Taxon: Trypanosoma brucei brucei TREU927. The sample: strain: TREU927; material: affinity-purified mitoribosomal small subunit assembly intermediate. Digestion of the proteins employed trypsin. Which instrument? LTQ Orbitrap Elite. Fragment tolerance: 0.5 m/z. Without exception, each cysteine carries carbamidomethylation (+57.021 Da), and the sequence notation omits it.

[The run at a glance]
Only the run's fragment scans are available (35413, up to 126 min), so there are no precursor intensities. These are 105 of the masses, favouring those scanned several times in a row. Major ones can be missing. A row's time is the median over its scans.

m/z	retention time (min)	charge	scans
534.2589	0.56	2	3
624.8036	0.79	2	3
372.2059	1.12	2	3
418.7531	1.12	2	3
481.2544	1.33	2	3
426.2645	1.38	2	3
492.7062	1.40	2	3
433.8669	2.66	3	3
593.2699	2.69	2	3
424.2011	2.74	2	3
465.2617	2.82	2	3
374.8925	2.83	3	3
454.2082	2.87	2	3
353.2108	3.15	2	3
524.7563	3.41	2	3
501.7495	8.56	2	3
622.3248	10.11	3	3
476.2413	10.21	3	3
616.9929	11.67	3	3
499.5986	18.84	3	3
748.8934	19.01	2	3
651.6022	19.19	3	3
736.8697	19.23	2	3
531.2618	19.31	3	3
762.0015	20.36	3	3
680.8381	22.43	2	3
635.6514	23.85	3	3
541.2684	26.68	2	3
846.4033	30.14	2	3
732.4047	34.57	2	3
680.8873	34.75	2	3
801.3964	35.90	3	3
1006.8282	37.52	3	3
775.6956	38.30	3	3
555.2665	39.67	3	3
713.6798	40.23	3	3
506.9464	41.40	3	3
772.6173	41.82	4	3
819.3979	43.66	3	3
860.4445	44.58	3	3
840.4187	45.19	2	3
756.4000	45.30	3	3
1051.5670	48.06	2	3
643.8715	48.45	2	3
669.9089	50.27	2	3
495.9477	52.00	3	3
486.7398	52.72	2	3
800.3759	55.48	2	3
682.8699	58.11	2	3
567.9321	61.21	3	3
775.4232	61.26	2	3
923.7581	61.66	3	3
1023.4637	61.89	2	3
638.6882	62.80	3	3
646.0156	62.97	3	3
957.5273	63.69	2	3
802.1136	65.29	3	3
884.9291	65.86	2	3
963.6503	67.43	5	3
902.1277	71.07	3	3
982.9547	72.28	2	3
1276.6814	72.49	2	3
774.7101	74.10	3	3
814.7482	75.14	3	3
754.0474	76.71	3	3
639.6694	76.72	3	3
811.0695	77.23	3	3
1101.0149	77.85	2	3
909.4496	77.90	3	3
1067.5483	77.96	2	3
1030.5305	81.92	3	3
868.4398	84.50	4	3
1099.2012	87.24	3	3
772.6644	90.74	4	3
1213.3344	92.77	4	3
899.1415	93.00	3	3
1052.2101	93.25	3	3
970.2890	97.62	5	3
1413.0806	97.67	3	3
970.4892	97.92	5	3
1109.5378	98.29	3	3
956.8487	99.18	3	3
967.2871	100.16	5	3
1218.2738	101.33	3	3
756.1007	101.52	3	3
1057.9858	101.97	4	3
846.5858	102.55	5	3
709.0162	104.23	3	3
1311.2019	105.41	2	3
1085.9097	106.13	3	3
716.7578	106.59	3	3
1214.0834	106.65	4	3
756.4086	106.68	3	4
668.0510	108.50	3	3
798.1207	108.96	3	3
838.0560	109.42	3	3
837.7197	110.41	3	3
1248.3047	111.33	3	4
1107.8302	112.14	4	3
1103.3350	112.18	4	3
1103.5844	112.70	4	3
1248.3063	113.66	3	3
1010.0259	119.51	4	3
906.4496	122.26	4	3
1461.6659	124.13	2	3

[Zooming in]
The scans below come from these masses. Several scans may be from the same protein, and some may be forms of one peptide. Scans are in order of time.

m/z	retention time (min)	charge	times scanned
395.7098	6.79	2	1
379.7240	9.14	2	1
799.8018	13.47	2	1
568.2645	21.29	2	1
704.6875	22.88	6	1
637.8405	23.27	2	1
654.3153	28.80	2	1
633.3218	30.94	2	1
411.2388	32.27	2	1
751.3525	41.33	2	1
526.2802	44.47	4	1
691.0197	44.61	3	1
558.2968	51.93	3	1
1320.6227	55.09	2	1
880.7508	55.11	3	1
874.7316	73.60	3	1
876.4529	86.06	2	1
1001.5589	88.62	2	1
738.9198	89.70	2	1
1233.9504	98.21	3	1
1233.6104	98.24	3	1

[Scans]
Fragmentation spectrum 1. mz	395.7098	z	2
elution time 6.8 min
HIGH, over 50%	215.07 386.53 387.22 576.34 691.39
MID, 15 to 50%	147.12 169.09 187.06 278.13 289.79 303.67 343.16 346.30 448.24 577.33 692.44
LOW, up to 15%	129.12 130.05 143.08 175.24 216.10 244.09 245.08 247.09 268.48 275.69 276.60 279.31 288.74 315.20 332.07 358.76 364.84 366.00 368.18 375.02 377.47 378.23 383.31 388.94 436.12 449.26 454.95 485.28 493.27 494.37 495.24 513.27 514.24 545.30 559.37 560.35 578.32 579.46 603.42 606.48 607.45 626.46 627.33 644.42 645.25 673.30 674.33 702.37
Candidate: VDQGLMK 95%
Fragment annotation: 147.12 = y1, 278.13 = y2, 448.24 = y4, 576.34 = y5, 691.39 = y6, 346.30 = y6^2, 215.07 = b2, 343.16 = b3, 513.27 = b5, 644.42 = b6, 129.12 = y1-18, 559.37 = y5-17, 673.30 = y6-18, 495.24 = b5-18, 187.06 = a2, 315.20 = a3, 485.28 = a5, 386.53 = prec-18^2, 449.26 = y4+i, 514.24 = b5+i, 560.35 = y5-17+i, 577.33 = y5+i, 645.25 = b6+i, 692.44 = y6+i

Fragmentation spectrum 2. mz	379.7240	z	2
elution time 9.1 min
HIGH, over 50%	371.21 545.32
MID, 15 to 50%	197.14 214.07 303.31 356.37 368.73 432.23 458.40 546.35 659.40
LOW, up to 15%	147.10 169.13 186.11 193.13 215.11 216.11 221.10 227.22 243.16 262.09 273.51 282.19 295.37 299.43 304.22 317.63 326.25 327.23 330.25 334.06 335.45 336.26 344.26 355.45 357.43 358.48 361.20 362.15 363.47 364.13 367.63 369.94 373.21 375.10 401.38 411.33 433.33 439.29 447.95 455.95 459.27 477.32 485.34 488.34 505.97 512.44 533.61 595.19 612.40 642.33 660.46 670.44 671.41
Candidate: VNIEGVK 99%
Fragment annotation: 147.10 = y1, 303.31 = y3, 432.23 = y4, 545.32 = y5, 659.40 = y6, 214.07 = b2, 327.23 = b3, 612.40 = b6, 642.33 = y6-17, 197.14 = b2-17, 439.29 = b4-17, 186.11 = a2, 433.33 = y4+i, 546.35 = y5+i, 660.46 = y6+i

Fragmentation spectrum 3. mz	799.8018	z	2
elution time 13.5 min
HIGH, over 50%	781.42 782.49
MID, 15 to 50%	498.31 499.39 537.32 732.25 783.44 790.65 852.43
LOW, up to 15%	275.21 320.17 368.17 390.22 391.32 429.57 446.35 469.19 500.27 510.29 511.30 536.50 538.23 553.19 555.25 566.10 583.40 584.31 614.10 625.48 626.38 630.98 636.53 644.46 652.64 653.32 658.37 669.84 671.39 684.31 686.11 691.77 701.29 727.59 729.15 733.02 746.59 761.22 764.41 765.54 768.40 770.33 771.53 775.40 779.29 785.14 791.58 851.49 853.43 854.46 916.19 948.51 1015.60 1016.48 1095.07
Candidate: no confident match

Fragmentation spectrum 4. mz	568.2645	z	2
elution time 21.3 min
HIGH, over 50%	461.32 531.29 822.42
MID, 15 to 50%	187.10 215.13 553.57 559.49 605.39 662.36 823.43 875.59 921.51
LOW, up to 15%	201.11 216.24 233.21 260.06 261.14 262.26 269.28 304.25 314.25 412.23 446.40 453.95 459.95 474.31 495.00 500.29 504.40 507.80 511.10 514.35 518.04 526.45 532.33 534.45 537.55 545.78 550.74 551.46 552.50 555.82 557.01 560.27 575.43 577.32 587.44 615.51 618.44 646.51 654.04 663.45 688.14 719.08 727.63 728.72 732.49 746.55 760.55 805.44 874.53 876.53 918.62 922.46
Candidate: TLVCMPGDSR 99%
Fragment annotation: 262.26 = y2, 531.29 = y5, 662.36 = y6, 822.42 = y7, 921.51 = y8, 461.32 = y8^2, 215.13 = b2, 314.25 = b3, 474.31 = b4, 605.39 = b5, 874.53 = b8, 514.35 = y5-17, 805.44 = y7-17, 587.44 = b5-18, 187.10 = a2, 446.40 = a4, 577.32 = a5, 559.49 = prec-18^2, 532.33 = y5+i, 663.45 = y6+i, 823.43 = y7+i, 922.46 = y8+i

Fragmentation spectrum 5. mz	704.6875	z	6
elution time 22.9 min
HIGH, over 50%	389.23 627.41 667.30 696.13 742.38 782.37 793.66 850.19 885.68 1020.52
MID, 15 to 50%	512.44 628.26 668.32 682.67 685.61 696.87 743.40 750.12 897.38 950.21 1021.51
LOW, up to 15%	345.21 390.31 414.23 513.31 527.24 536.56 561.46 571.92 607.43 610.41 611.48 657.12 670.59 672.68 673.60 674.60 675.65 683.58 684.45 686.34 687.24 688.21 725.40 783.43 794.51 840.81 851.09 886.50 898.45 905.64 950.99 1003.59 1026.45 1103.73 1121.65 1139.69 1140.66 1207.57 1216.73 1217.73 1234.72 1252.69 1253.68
Candidate: no reliable match

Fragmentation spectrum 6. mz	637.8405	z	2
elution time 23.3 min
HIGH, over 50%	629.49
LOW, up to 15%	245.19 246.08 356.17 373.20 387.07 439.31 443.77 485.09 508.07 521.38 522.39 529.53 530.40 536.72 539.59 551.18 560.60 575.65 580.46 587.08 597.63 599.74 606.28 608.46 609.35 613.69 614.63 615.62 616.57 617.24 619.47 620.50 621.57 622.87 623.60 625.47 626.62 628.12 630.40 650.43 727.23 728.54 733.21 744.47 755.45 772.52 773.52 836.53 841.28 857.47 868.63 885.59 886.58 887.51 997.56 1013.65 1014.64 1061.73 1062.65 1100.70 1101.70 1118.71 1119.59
Candidate: RGPQWFIQSR 99%
Fragment annotation: 650.43 = y5, 836.53 = y6, 1061.73 = y8, 1118.71 = y9, 439.31 = b4, 625.47 = b5, 772.52 = b6, 885.59 = b7, 1013.65 = b8, 608.46 = b5-17, 755.45 = b6-17, 868.63 = b7-17, 609.35 = b5-17+i, 773.52 = b6+i, 886.58 = b7+i, 1014.64 = b8+i, 1119.59 = y9+i

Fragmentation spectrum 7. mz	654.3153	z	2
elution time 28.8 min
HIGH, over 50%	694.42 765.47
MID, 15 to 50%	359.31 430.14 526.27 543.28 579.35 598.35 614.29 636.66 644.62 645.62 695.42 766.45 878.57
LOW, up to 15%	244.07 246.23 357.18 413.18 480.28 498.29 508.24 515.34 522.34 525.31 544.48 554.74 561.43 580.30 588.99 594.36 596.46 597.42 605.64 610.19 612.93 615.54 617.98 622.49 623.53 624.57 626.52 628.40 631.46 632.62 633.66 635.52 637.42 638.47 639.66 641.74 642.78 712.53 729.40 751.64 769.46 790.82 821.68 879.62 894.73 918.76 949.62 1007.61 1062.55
Candidate: ADNELADGYLAR 99%
Fragment annotation: 246.23 = y2, 359.31 = y3, 522.34 = y4, 579.35 = y5, 694.42 = y6, 765.47 = y7, 878.57 = y8, 1007.61 = y9, 430.14 = b4, 543.28 = b5, 614.29 = b6, 729.40 = b7, 1062.55 = b10, 413.18 = b4-17, 525.31 = b5-18, 526.27 = b5-17, 769.46 = b8-17, 515.34 = a5, 561.43 = y10^2 or y5-18, 645.62 = prec-18^2, 580.30 = y5+i, 695.42 = y6+i, 766.45 = y7+i, 879.62 = y8+i

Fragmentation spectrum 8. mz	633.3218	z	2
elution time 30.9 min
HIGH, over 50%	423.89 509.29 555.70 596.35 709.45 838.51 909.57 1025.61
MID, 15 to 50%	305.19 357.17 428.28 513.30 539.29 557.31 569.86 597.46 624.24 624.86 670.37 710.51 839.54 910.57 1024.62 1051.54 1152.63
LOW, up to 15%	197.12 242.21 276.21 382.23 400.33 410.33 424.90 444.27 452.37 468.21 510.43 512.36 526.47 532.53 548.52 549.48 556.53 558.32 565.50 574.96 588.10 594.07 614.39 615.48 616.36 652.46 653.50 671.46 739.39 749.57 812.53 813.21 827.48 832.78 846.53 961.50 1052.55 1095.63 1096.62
Candidate: LGADAELSGFSAK 99%
Fragment annotation: 305.19 = y3, 452.37 = y4, 509.29 = y5, 596.35 = y6, 709.45 = y7, 838.51 = y8, 909.57 = y9, 1024.62 = y10, 1095.63 = y11, 548.52 = y11^2, 1152.63 = y12, 242.21 = b3, 357.17 = b4, 428.28 = b5, 557.31 = b6, 670.37 = b7, 961.50 = b10, 410.33 = b5-18, 539.29 = b6-18, 652.46 = b7-18, 739.39 = b8-18, 400.33 = a5, 624.24 = prec-18^2, 510.43 = y5+i, 558.32 = b6+i, 597.46 = y6+i, 653.50 = b7-18+i, 671.46 = b7+i, 710.51 = y7+i, 839.54 = y8+i, 910.57 = y9+i, 1096.62 = y11+i

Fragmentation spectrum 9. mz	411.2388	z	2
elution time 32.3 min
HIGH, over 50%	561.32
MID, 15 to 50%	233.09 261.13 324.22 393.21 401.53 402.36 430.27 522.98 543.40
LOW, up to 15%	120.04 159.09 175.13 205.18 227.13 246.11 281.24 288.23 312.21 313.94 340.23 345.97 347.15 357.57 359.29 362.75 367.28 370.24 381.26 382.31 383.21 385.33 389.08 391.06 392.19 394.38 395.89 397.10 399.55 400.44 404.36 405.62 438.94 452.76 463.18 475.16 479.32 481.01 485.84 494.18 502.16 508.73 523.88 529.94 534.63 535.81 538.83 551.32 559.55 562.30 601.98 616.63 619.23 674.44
Candidate: FLMAALR 99%
Fragment annotation: 175.13 = y1, 288.23 = y2, 359.29 = y3, 430.27 = y4, 561.32 = y5, 281.24 = y5^2, 674.44 = y6, 261.13 = b2, 392.19 = b3, 463.18 = b4, 233.09 = a2, 562.30 = y5+i

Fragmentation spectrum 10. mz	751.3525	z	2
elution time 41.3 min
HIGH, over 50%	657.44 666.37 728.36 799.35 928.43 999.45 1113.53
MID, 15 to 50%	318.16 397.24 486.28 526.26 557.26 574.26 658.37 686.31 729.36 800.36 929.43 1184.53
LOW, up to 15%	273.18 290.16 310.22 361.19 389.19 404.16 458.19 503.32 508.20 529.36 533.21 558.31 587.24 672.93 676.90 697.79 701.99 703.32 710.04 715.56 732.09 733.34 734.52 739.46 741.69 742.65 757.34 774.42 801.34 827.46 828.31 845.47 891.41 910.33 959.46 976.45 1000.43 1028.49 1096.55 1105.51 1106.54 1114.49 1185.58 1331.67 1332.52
Candidate: VAFANAEAAMESYK 99%
Fragment annotation: 310.22 = y2, 397.24 = y3, 526.26 = y4, 657.44 = y5, 728.36 = y6, 799.35 = y7, 928.43 = y8, 999.45 = y9, 1113.53 = y10, 1184.53 = y11, 1331.67 = y12, 666.37 = y12^2, 701.99 = y13^2, 318.16 = b3, 389.19 = b4, 503.32 = b5, 574.26 = b6, 703.32 = b7, 774.42 = b8, 845.47 = b9, 976.45 = b10, 1105.51 = b11, 508.20 = y4-18, 910.33 = y8-18, 1096.55 = y10-17, 486.28 = b5-17, 686.31 = b7-17, 757.34 = b8-17, 827.46 = b9-18, 828.31 = b9-17, 959.46 = b10-17, 290.16 = a3, 361.19 = a4, 557.26 = b6-17 or y10^2, 742.65 = prec-18^2, 658.37 = y5+i, 729.36 = y6+i, 800.36 = y7+i, 929.43 = y8+i, 1000.43 = y9+i, 1106.54 = b11+i, 1114.49 = y10+i, 1185.58 = y11+i, 1332.52 = y12+i

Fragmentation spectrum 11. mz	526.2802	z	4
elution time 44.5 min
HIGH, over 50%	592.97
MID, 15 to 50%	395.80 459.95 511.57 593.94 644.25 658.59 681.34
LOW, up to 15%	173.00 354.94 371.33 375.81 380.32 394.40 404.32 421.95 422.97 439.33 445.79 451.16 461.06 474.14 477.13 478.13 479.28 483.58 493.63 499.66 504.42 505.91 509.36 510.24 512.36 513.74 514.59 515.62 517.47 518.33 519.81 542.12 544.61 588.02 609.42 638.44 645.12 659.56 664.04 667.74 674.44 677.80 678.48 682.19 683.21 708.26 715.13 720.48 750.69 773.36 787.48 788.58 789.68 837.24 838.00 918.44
Candidate: ATEKPFLMPIEHVYEIGK 99%
Fragment annotation: 609.42 = y5, 708.26 = y6, 592.97 = y10^2, 395.80 = y10^3, 658.59 = y11^2, 715.13 = y12^2, 644.25 = y16^3, 173.00 = b2, 674.44 = b6, 787.48 = b7, 918.44 = b8, 459.95 = b8^2, 509.36 = b5-18, 510.24 = b5-17

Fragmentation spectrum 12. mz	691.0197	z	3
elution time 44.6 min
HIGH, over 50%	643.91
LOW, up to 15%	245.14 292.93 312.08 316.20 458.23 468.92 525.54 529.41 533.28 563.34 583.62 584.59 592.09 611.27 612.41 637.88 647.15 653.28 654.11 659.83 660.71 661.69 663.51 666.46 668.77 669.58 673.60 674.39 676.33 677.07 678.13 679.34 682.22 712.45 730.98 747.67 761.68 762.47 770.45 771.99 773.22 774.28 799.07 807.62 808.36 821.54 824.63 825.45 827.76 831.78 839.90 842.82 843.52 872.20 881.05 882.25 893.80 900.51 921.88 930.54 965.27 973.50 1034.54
Candidate: AAPFAAPRPSFSMEPEPLR 55%
Fragment annotation: 611.27 = y5, 771.99 = y13^2, 807.62 = y14^2, 842.82 = y15^2, 965.27 = y17^2, 643.91 = y17^3, 666.46 = b13^2, 730.98 = b14^2

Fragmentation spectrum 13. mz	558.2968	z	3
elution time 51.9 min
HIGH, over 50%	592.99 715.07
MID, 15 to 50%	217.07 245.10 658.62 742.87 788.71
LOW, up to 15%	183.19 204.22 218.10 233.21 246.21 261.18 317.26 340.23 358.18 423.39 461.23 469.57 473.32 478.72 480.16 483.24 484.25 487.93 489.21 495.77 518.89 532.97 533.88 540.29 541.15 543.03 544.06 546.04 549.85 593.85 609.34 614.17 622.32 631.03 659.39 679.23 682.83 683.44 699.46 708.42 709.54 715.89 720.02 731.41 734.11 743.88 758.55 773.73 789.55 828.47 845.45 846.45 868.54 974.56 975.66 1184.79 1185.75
Compared with scan 11, this peptide measures about 429.22 Da lighter. Shared peaks include scan 11's y5, y6, y10^2, y11^2 and y12^2. Shifted by that mass: that scan's b6 to 245.10 (b2 here), b7 to 358.18 (b3 here), b8 to 489.21 (b4 here).
Candidate: PFLMPIEHVYEIGK 99%
Fragment annotation: 204.22 = y2, 317.26 = y3, 609.34 = y5, 708.42 = y6, 845.45 = y7, 423.39 = y7^2, 974.56 = y8, 487.93 = y8^2, 1184.79 = y10, 592.99 = y10^2, 658.62 = y11^2, 715.07 = y12^2, 788.71 = y13^2, 245.10 = b2, 358.18 = b3, 489.21 = b4, 699.46 = b6, 828.47 = b7, 483.24 = b8^2, 532.97 = b9^2, 679.23 = b11^2, 340.23 = b3-18, 217.07 = a2, 461.23 = a4, 709.54 = y6+i, 846.45 = y7+i, 975.66 = y8+i, 1185.75 = y10+i

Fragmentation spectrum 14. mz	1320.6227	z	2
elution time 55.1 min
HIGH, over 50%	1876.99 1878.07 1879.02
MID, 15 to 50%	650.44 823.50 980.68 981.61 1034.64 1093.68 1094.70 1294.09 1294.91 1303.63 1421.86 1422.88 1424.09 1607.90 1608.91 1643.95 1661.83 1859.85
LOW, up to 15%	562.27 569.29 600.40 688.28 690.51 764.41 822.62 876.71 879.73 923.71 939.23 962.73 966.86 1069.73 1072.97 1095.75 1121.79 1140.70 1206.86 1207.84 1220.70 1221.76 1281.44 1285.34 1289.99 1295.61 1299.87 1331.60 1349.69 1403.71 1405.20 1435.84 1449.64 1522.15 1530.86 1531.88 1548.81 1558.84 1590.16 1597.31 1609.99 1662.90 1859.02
Candidate: TLEECMPGDSVGASILGTGDTTTLSK 90%
Fragment annotation: 650.44 = y6, 822.62 = y8, 923.71 = y9, 980.68 = y10, 1093.68 = y11, 1206.86 = y12, 1421.86 = y15, 1607.90 = y17, 1876.99 = y20, 939.23 = y20^2, 764.41 = b6, 962.73 = y10-18, 1403.71 = y15-18, 1859.02 = y20-18, 1608.91 = y17+i

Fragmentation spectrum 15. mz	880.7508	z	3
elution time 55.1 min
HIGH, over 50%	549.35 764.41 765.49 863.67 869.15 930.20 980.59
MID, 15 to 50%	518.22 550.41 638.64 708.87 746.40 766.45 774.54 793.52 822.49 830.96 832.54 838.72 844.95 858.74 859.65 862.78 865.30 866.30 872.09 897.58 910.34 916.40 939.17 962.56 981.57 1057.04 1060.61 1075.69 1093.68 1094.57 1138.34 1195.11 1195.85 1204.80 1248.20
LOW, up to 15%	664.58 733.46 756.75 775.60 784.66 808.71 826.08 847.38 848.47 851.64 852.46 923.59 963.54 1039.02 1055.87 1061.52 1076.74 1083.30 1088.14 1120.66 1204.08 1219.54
Same neutral mass as scan 14, in a different charge state and at about the same time. Recurring here: scan 14's b6, y8, y9, y10, y11 and y20^2.
Candidate: TLEECMPGDSVGASILGTGDTTTLSK 90%
Fragment annotation: 549.35 = y5, 765.49 = y7, 822.49 = y8, 923.59 = y9, 980.59 = y10, 1093.68 = y11, 939.17 = y20^2, 764.41 = b6, 1219.54 = b11, 774.54 = b15^2, 830.96 = b16^2, 859.65 = b17^2, 1204.08 = b24^2, 962.56 = y10-18, 746.40 = b6-18, 1075.69 = y11-18 or y22-18^2, 550.41 = y5+i, 766.45 = y7+i, 981.57 = y10+i, 1094.57 = y11+i

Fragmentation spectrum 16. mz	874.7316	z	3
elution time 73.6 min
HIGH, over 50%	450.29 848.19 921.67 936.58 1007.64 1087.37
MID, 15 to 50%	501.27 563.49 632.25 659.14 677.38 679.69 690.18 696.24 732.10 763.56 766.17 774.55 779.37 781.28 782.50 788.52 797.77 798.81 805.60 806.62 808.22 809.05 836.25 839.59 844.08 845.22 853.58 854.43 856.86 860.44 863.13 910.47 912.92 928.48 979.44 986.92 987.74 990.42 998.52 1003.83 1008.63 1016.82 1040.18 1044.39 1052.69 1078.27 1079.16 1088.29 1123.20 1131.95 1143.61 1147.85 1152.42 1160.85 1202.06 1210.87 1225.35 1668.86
Candidate: AMSASAMMFTMQQQAAMQNIFQR 99%
Fragment annotation: 450.29 = y3, 563.49 = y4, 677.38 = y5, 805.60 = y6, 936.58 = y7, 1007.64 = y8, 732.10 = y12^2, 797.77 = y13^2, 848.19 = y14^2, 921.67 = y15^2, 986.92 = y16^2, 1052.69 = y17^2, 1131.95 = y19^2, 1210.87 = y21^2, 781.28 = b8, 928.48 = b9, 844.08 = b16^2, 1087.37 = b20^2, 1160.85 = b21^2, 501.27 = b6-18, 910.47 = b9-18, 1668.86 = b16-18, 806.62 = y6+i, 1008.63 = y8+i

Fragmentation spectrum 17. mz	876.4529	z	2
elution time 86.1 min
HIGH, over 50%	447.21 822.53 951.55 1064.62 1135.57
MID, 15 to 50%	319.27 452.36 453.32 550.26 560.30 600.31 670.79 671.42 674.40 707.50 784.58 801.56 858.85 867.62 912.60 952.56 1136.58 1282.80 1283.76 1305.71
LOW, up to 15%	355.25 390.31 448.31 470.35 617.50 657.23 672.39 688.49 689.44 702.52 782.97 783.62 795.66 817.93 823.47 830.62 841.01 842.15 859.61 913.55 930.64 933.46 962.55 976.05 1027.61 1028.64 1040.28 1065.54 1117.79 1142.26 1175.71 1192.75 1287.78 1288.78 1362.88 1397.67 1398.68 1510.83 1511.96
Candidate: QLLDFAIEDFLGAGSR 99%
Fragment annotation: 319.27 = y3, 390.31 = y4, 447.21 = y5, 560.30 = y6, 707.50 = y7, 822.53 = y8, 951.55 = y9, 1064.62 = y10, 1135.57 = y11, 1282.80 = y12, 1397.67 = y13, 1510.83 = y14, 355.25 = b3, 470.35 = b4, 617.50 = b5, 688.49 = b6, 801.56 = b7, 930.64 = b8, 1192.75 = b10, 1305.71 = b11, 1362.88 = b12, 452.36 = b4-18, 600.31 = b5-17, 671.42 = b6-17, 783.62 = b7-18, 784.58 = b7-17, 912.60 = b8-18, 1027.61 = b9-18, 1028.64 = b9-17, 1175.71 = b10-17, 1287.78 = b11-18, 867.62 = prec-18^2, 448.31 = y5+i, 672.39 = b6-17+i, 823.47 = y8+i, 952.56 = y9+i, 1065.54 = y10+i, 1136.58 = y11+i, 1283.76 = y12+i, 1398.68 = y13+i, 1511.96 = y14+i

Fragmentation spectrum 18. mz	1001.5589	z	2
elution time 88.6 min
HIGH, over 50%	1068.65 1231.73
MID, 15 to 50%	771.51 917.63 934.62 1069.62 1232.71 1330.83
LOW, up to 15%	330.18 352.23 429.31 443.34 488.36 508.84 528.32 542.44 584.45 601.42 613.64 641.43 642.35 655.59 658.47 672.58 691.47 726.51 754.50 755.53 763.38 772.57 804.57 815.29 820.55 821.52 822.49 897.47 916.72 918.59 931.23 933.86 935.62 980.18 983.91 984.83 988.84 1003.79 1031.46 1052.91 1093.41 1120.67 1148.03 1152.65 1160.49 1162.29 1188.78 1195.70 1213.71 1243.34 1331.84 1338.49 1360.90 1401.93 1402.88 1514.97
Candidate: LINFLAVYPSLTNYFVK 90%
Fragment annotation: 1068.65 = y9, 1231.73 = y10, 1330.83 = y11, 1401.93 = y12, 1514.97 = y13, 488.36 = b4, 601.42 = b5, 672.58 = b6, 934.62 = b8, 584.45 = b5-17, 655.59 = b6-17, 916.72 = b8-18, 917.63 = b8-17, 754.50 = b7-17 or y6-17, 771.51 = y6 or b7, 918.59 = b8-17+i, 935.62 = b8+i, 1069.62 = y9+i, 1232.71 = y10+i, 1331.84 = y11+i, 1402.88 = y12+i

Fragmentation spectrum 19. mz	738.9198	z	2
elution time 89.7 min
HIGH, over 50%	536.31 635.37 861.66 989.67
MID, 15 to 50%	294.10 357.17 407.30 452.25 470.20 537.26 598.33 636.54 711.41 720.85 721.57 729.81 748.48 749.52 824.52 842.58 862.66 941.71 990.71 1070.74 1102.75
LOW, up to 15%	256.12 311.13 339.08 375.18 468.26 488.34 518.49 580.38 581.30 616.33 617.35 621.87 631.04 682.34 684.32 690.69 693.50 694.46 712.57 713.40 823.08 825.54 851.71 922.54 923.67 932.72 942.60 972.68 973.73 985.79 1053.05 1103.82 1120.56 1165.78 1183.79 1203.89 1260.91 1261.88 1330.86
Candidate: TDGTLQLLVELFK 99%
Fragment annotation: 294.10 = y2, 407.30 = y3, 536.31 = y4, 635.37 = y5, 748.48 = y6, 861.66 = y7, 989.67 = y8, 1102.75 = y9, 1203.89 = y10, 1260.91 = y11, 631.04 = y11^2, 375.18 = b4, 488.34 = b5, 616.33 = b6, 842.58 = b8, 941.71 = b9, 1070.74 = b10, 1183.79 = b11, 1330.86 = b12, 518.49 = y4-18, 972.68 = y8-17, 256.12 = b3-18, 357.17 = b4-18, 470.20 = b5-18, 598.33 = b6-18, 711.41 = b7-18, 824.52 = b8-18, 923.67 = b9-18, 1165.78 = b11-18, 729.81 = prec-18^2, 537.26 = y4+i, 636.54 = y5+i, 712.57 = b7-18+i, 749.52 = y6+i, 862.66 = y7+i, 942.60 = b9+i, 973.73 = y8-17+i, 990.71 = y8+i, 1103.82 = y9+i, 1261.88 = y11+i

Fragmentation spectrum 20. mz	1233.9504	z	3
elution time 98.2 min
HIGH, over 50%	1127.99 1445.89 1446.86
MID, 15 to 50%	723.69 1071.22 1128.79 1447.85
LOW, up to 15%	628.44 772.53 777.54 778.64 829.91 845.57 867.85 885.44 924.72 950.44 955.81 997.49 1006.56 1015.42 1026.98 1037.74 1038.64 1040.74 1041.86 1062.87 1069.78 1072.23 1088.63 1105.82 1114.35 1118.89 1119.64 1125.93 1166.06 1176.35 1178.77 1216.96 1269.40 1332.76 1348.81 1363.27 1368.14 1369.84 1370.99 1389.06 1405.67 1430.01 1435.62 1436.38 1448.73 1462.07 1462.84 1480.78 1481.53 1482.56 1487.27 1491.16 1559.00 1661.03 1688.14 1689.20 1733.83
Candidate: TMEWIELHDVDPETMALELPPDVLFGPLEFSK with an M+1 precursor 90%
Fragment annotation: 777.54 = y7, 924.72 = y8, 1037.74 = y9, 1348.81 = y12, 1445.89 = y13, 723.69 = y13^2, 1559.00 = y14, 1688.14 = y15, 1040.74 = b8, 1369.84 = b11, 1006.56 = b17^2, 1071.22 = b18^2, 1127.99 = b19^2, 1176.35 = b20^2, 1462.07 = b25^2, 772.53 = b6-18, 997.49 = b17-18^2, 1481.53 = b26-18^2, 1118.89 = b19-18^2 or y10-18, 778.64 = y7+i, 1038.64 = y9+i, 1041.86 = b8+i, 1370.99 = b11+i, 1446.86 = y13+i, 1689.20 = y15+i

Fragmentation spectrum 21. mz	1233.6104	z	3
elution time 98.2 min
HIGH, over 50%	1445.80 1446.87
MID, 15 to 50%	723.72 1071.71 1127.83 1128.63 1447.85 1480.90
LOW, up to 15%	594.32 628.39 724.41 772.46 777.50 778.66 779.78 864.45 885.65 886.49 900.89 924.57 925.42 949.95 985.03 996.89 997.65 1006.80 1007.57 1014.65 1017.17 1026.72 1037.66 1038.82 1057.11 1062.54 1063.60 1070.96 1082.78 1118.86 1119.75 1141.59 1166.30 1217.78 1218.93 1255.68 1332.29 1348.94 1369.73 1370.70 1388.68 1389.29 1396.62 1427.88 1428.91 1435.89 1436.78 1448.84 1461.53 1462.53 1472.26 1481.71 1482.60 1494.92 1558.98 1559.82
Candidate: TMEWIELHDVDPETMALELPPDVLFGPLEFSK 90%
Fragment annotation: 777.50 = y7, 924.57 = y8, 1037.66 = y9, 1348.94 = y12, 1445.80 = y13, 723.72 = y13^2, 1558.98 = y14, 1369.73 = b11, 949.95 = b16^2, 1006.80 = b17^2, 1070.96 = b18^2, 1127.83 = b19^2, 1119.75 = y10-17, 1427.88 = y13-18, 772.46 = b6-18, 997.65 = b17-18^2, 1118.86 = b19-18^2 or y10-18, 925.42 = y8+i, 1038.82 = y9+i, 1370.70 = b11+i

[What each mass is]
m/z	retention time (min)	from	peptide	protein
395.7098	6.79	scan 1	VDQGLMK	Elongation factor TU, putative (Q388R1)
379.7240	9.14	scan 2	VNIEGVK	Elongation factor TU, putative (Q388R1)
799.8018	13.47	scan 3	unknown	-
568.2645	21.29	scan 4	TLVCMPGDSR	Elongation factor TU, putative (Q388R1)
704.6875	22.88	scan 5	unknown	-
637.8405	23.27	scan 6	RGPQWFIQSR	Uncharacterized protein (Q38B81)
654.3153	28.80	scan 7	ADNELADGYLAR	Uncharacterized protein (Q38B81)
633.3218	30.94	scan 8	LGADAELSGFSAK	Elongation factor TU, putative (Q388R1)
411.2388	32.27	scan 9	FLMAALR	Uncharacterized protein (Q38B81)
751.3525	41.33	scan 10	VAFANAEAAMESYK	RNA-binding protein, putative (Q387J8)
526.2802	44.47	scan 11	ATEKPFLMPIEHVYEIGK	Elongation factor TU, putative (Q388R1)
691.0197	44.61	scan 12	AAPFAAPRPSFSMEPEPLR (uncertain)	RNA-binding protein, putative (Q387J8), if the peptide is right
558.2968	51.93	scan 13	PFLMPIEHVYEIGK	Elongation factor TU, putative (Q388R1)
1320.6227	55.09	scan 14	TLEECMPGDSVGASILGTGDTTTLSK	Elongation factor TU, putative (Q388R1)
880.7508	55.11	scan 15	TLEECMPGDSVGASILGTGDTTTLSK	Elongation factor TU, putative (Q388R1)
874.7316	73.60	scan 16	AMSASAMMFTMQQQAAMQNIFQR	RNA-binding protein, putative (Q387J8)
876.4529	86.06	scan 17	QLLDFAIEDFLGAGSR	Uncharacterized protein (Q38B81)
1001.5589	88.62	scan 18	LINFLAVYPSLTNYFVK	Uncharacterized protein (Q38B81)
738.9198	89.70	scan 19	TDGTLQLLVELFK	Uncharacterized protein (Q38B81)
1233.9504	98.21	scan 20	TMEWIELHDVDPETMALELPPDVLFGPLEFSK with an M+1 precursor	Uncharacterized protein (Q38B81)
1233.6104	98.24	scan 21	TMEWIELHDVDPETMALELPPDVLFGPLEFSK	Uncharacterized protein (Q38B81)

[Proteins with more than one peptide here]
- Scans 1, 2, 4, 8, 11, 13, 14 and 15: 7 peptides of Elongation factor TU, putative (Tb10.389.0070, Q388R1). These scans cover residues 219-236, 247-266, 281-306, 400-409 and 451-457 of its 470 residues.
- Scans 6, 7, 9, 17, 18, 19, 20 and 21: 7 peptides of Uncharacterized protein (Tb10.70.1890, Q38B81). These scans cover residues 3-12, 58-89, 93-111, 138-153, 169-185 and 390-402 of its 447 residues.
- Scans 10 and 16: 2 peptides of RNA-binding protein, putative (Tb11.03.0550, Q387J8). These scans cover residues 151-187 of its 200 residues. Scan 12 may belong here too.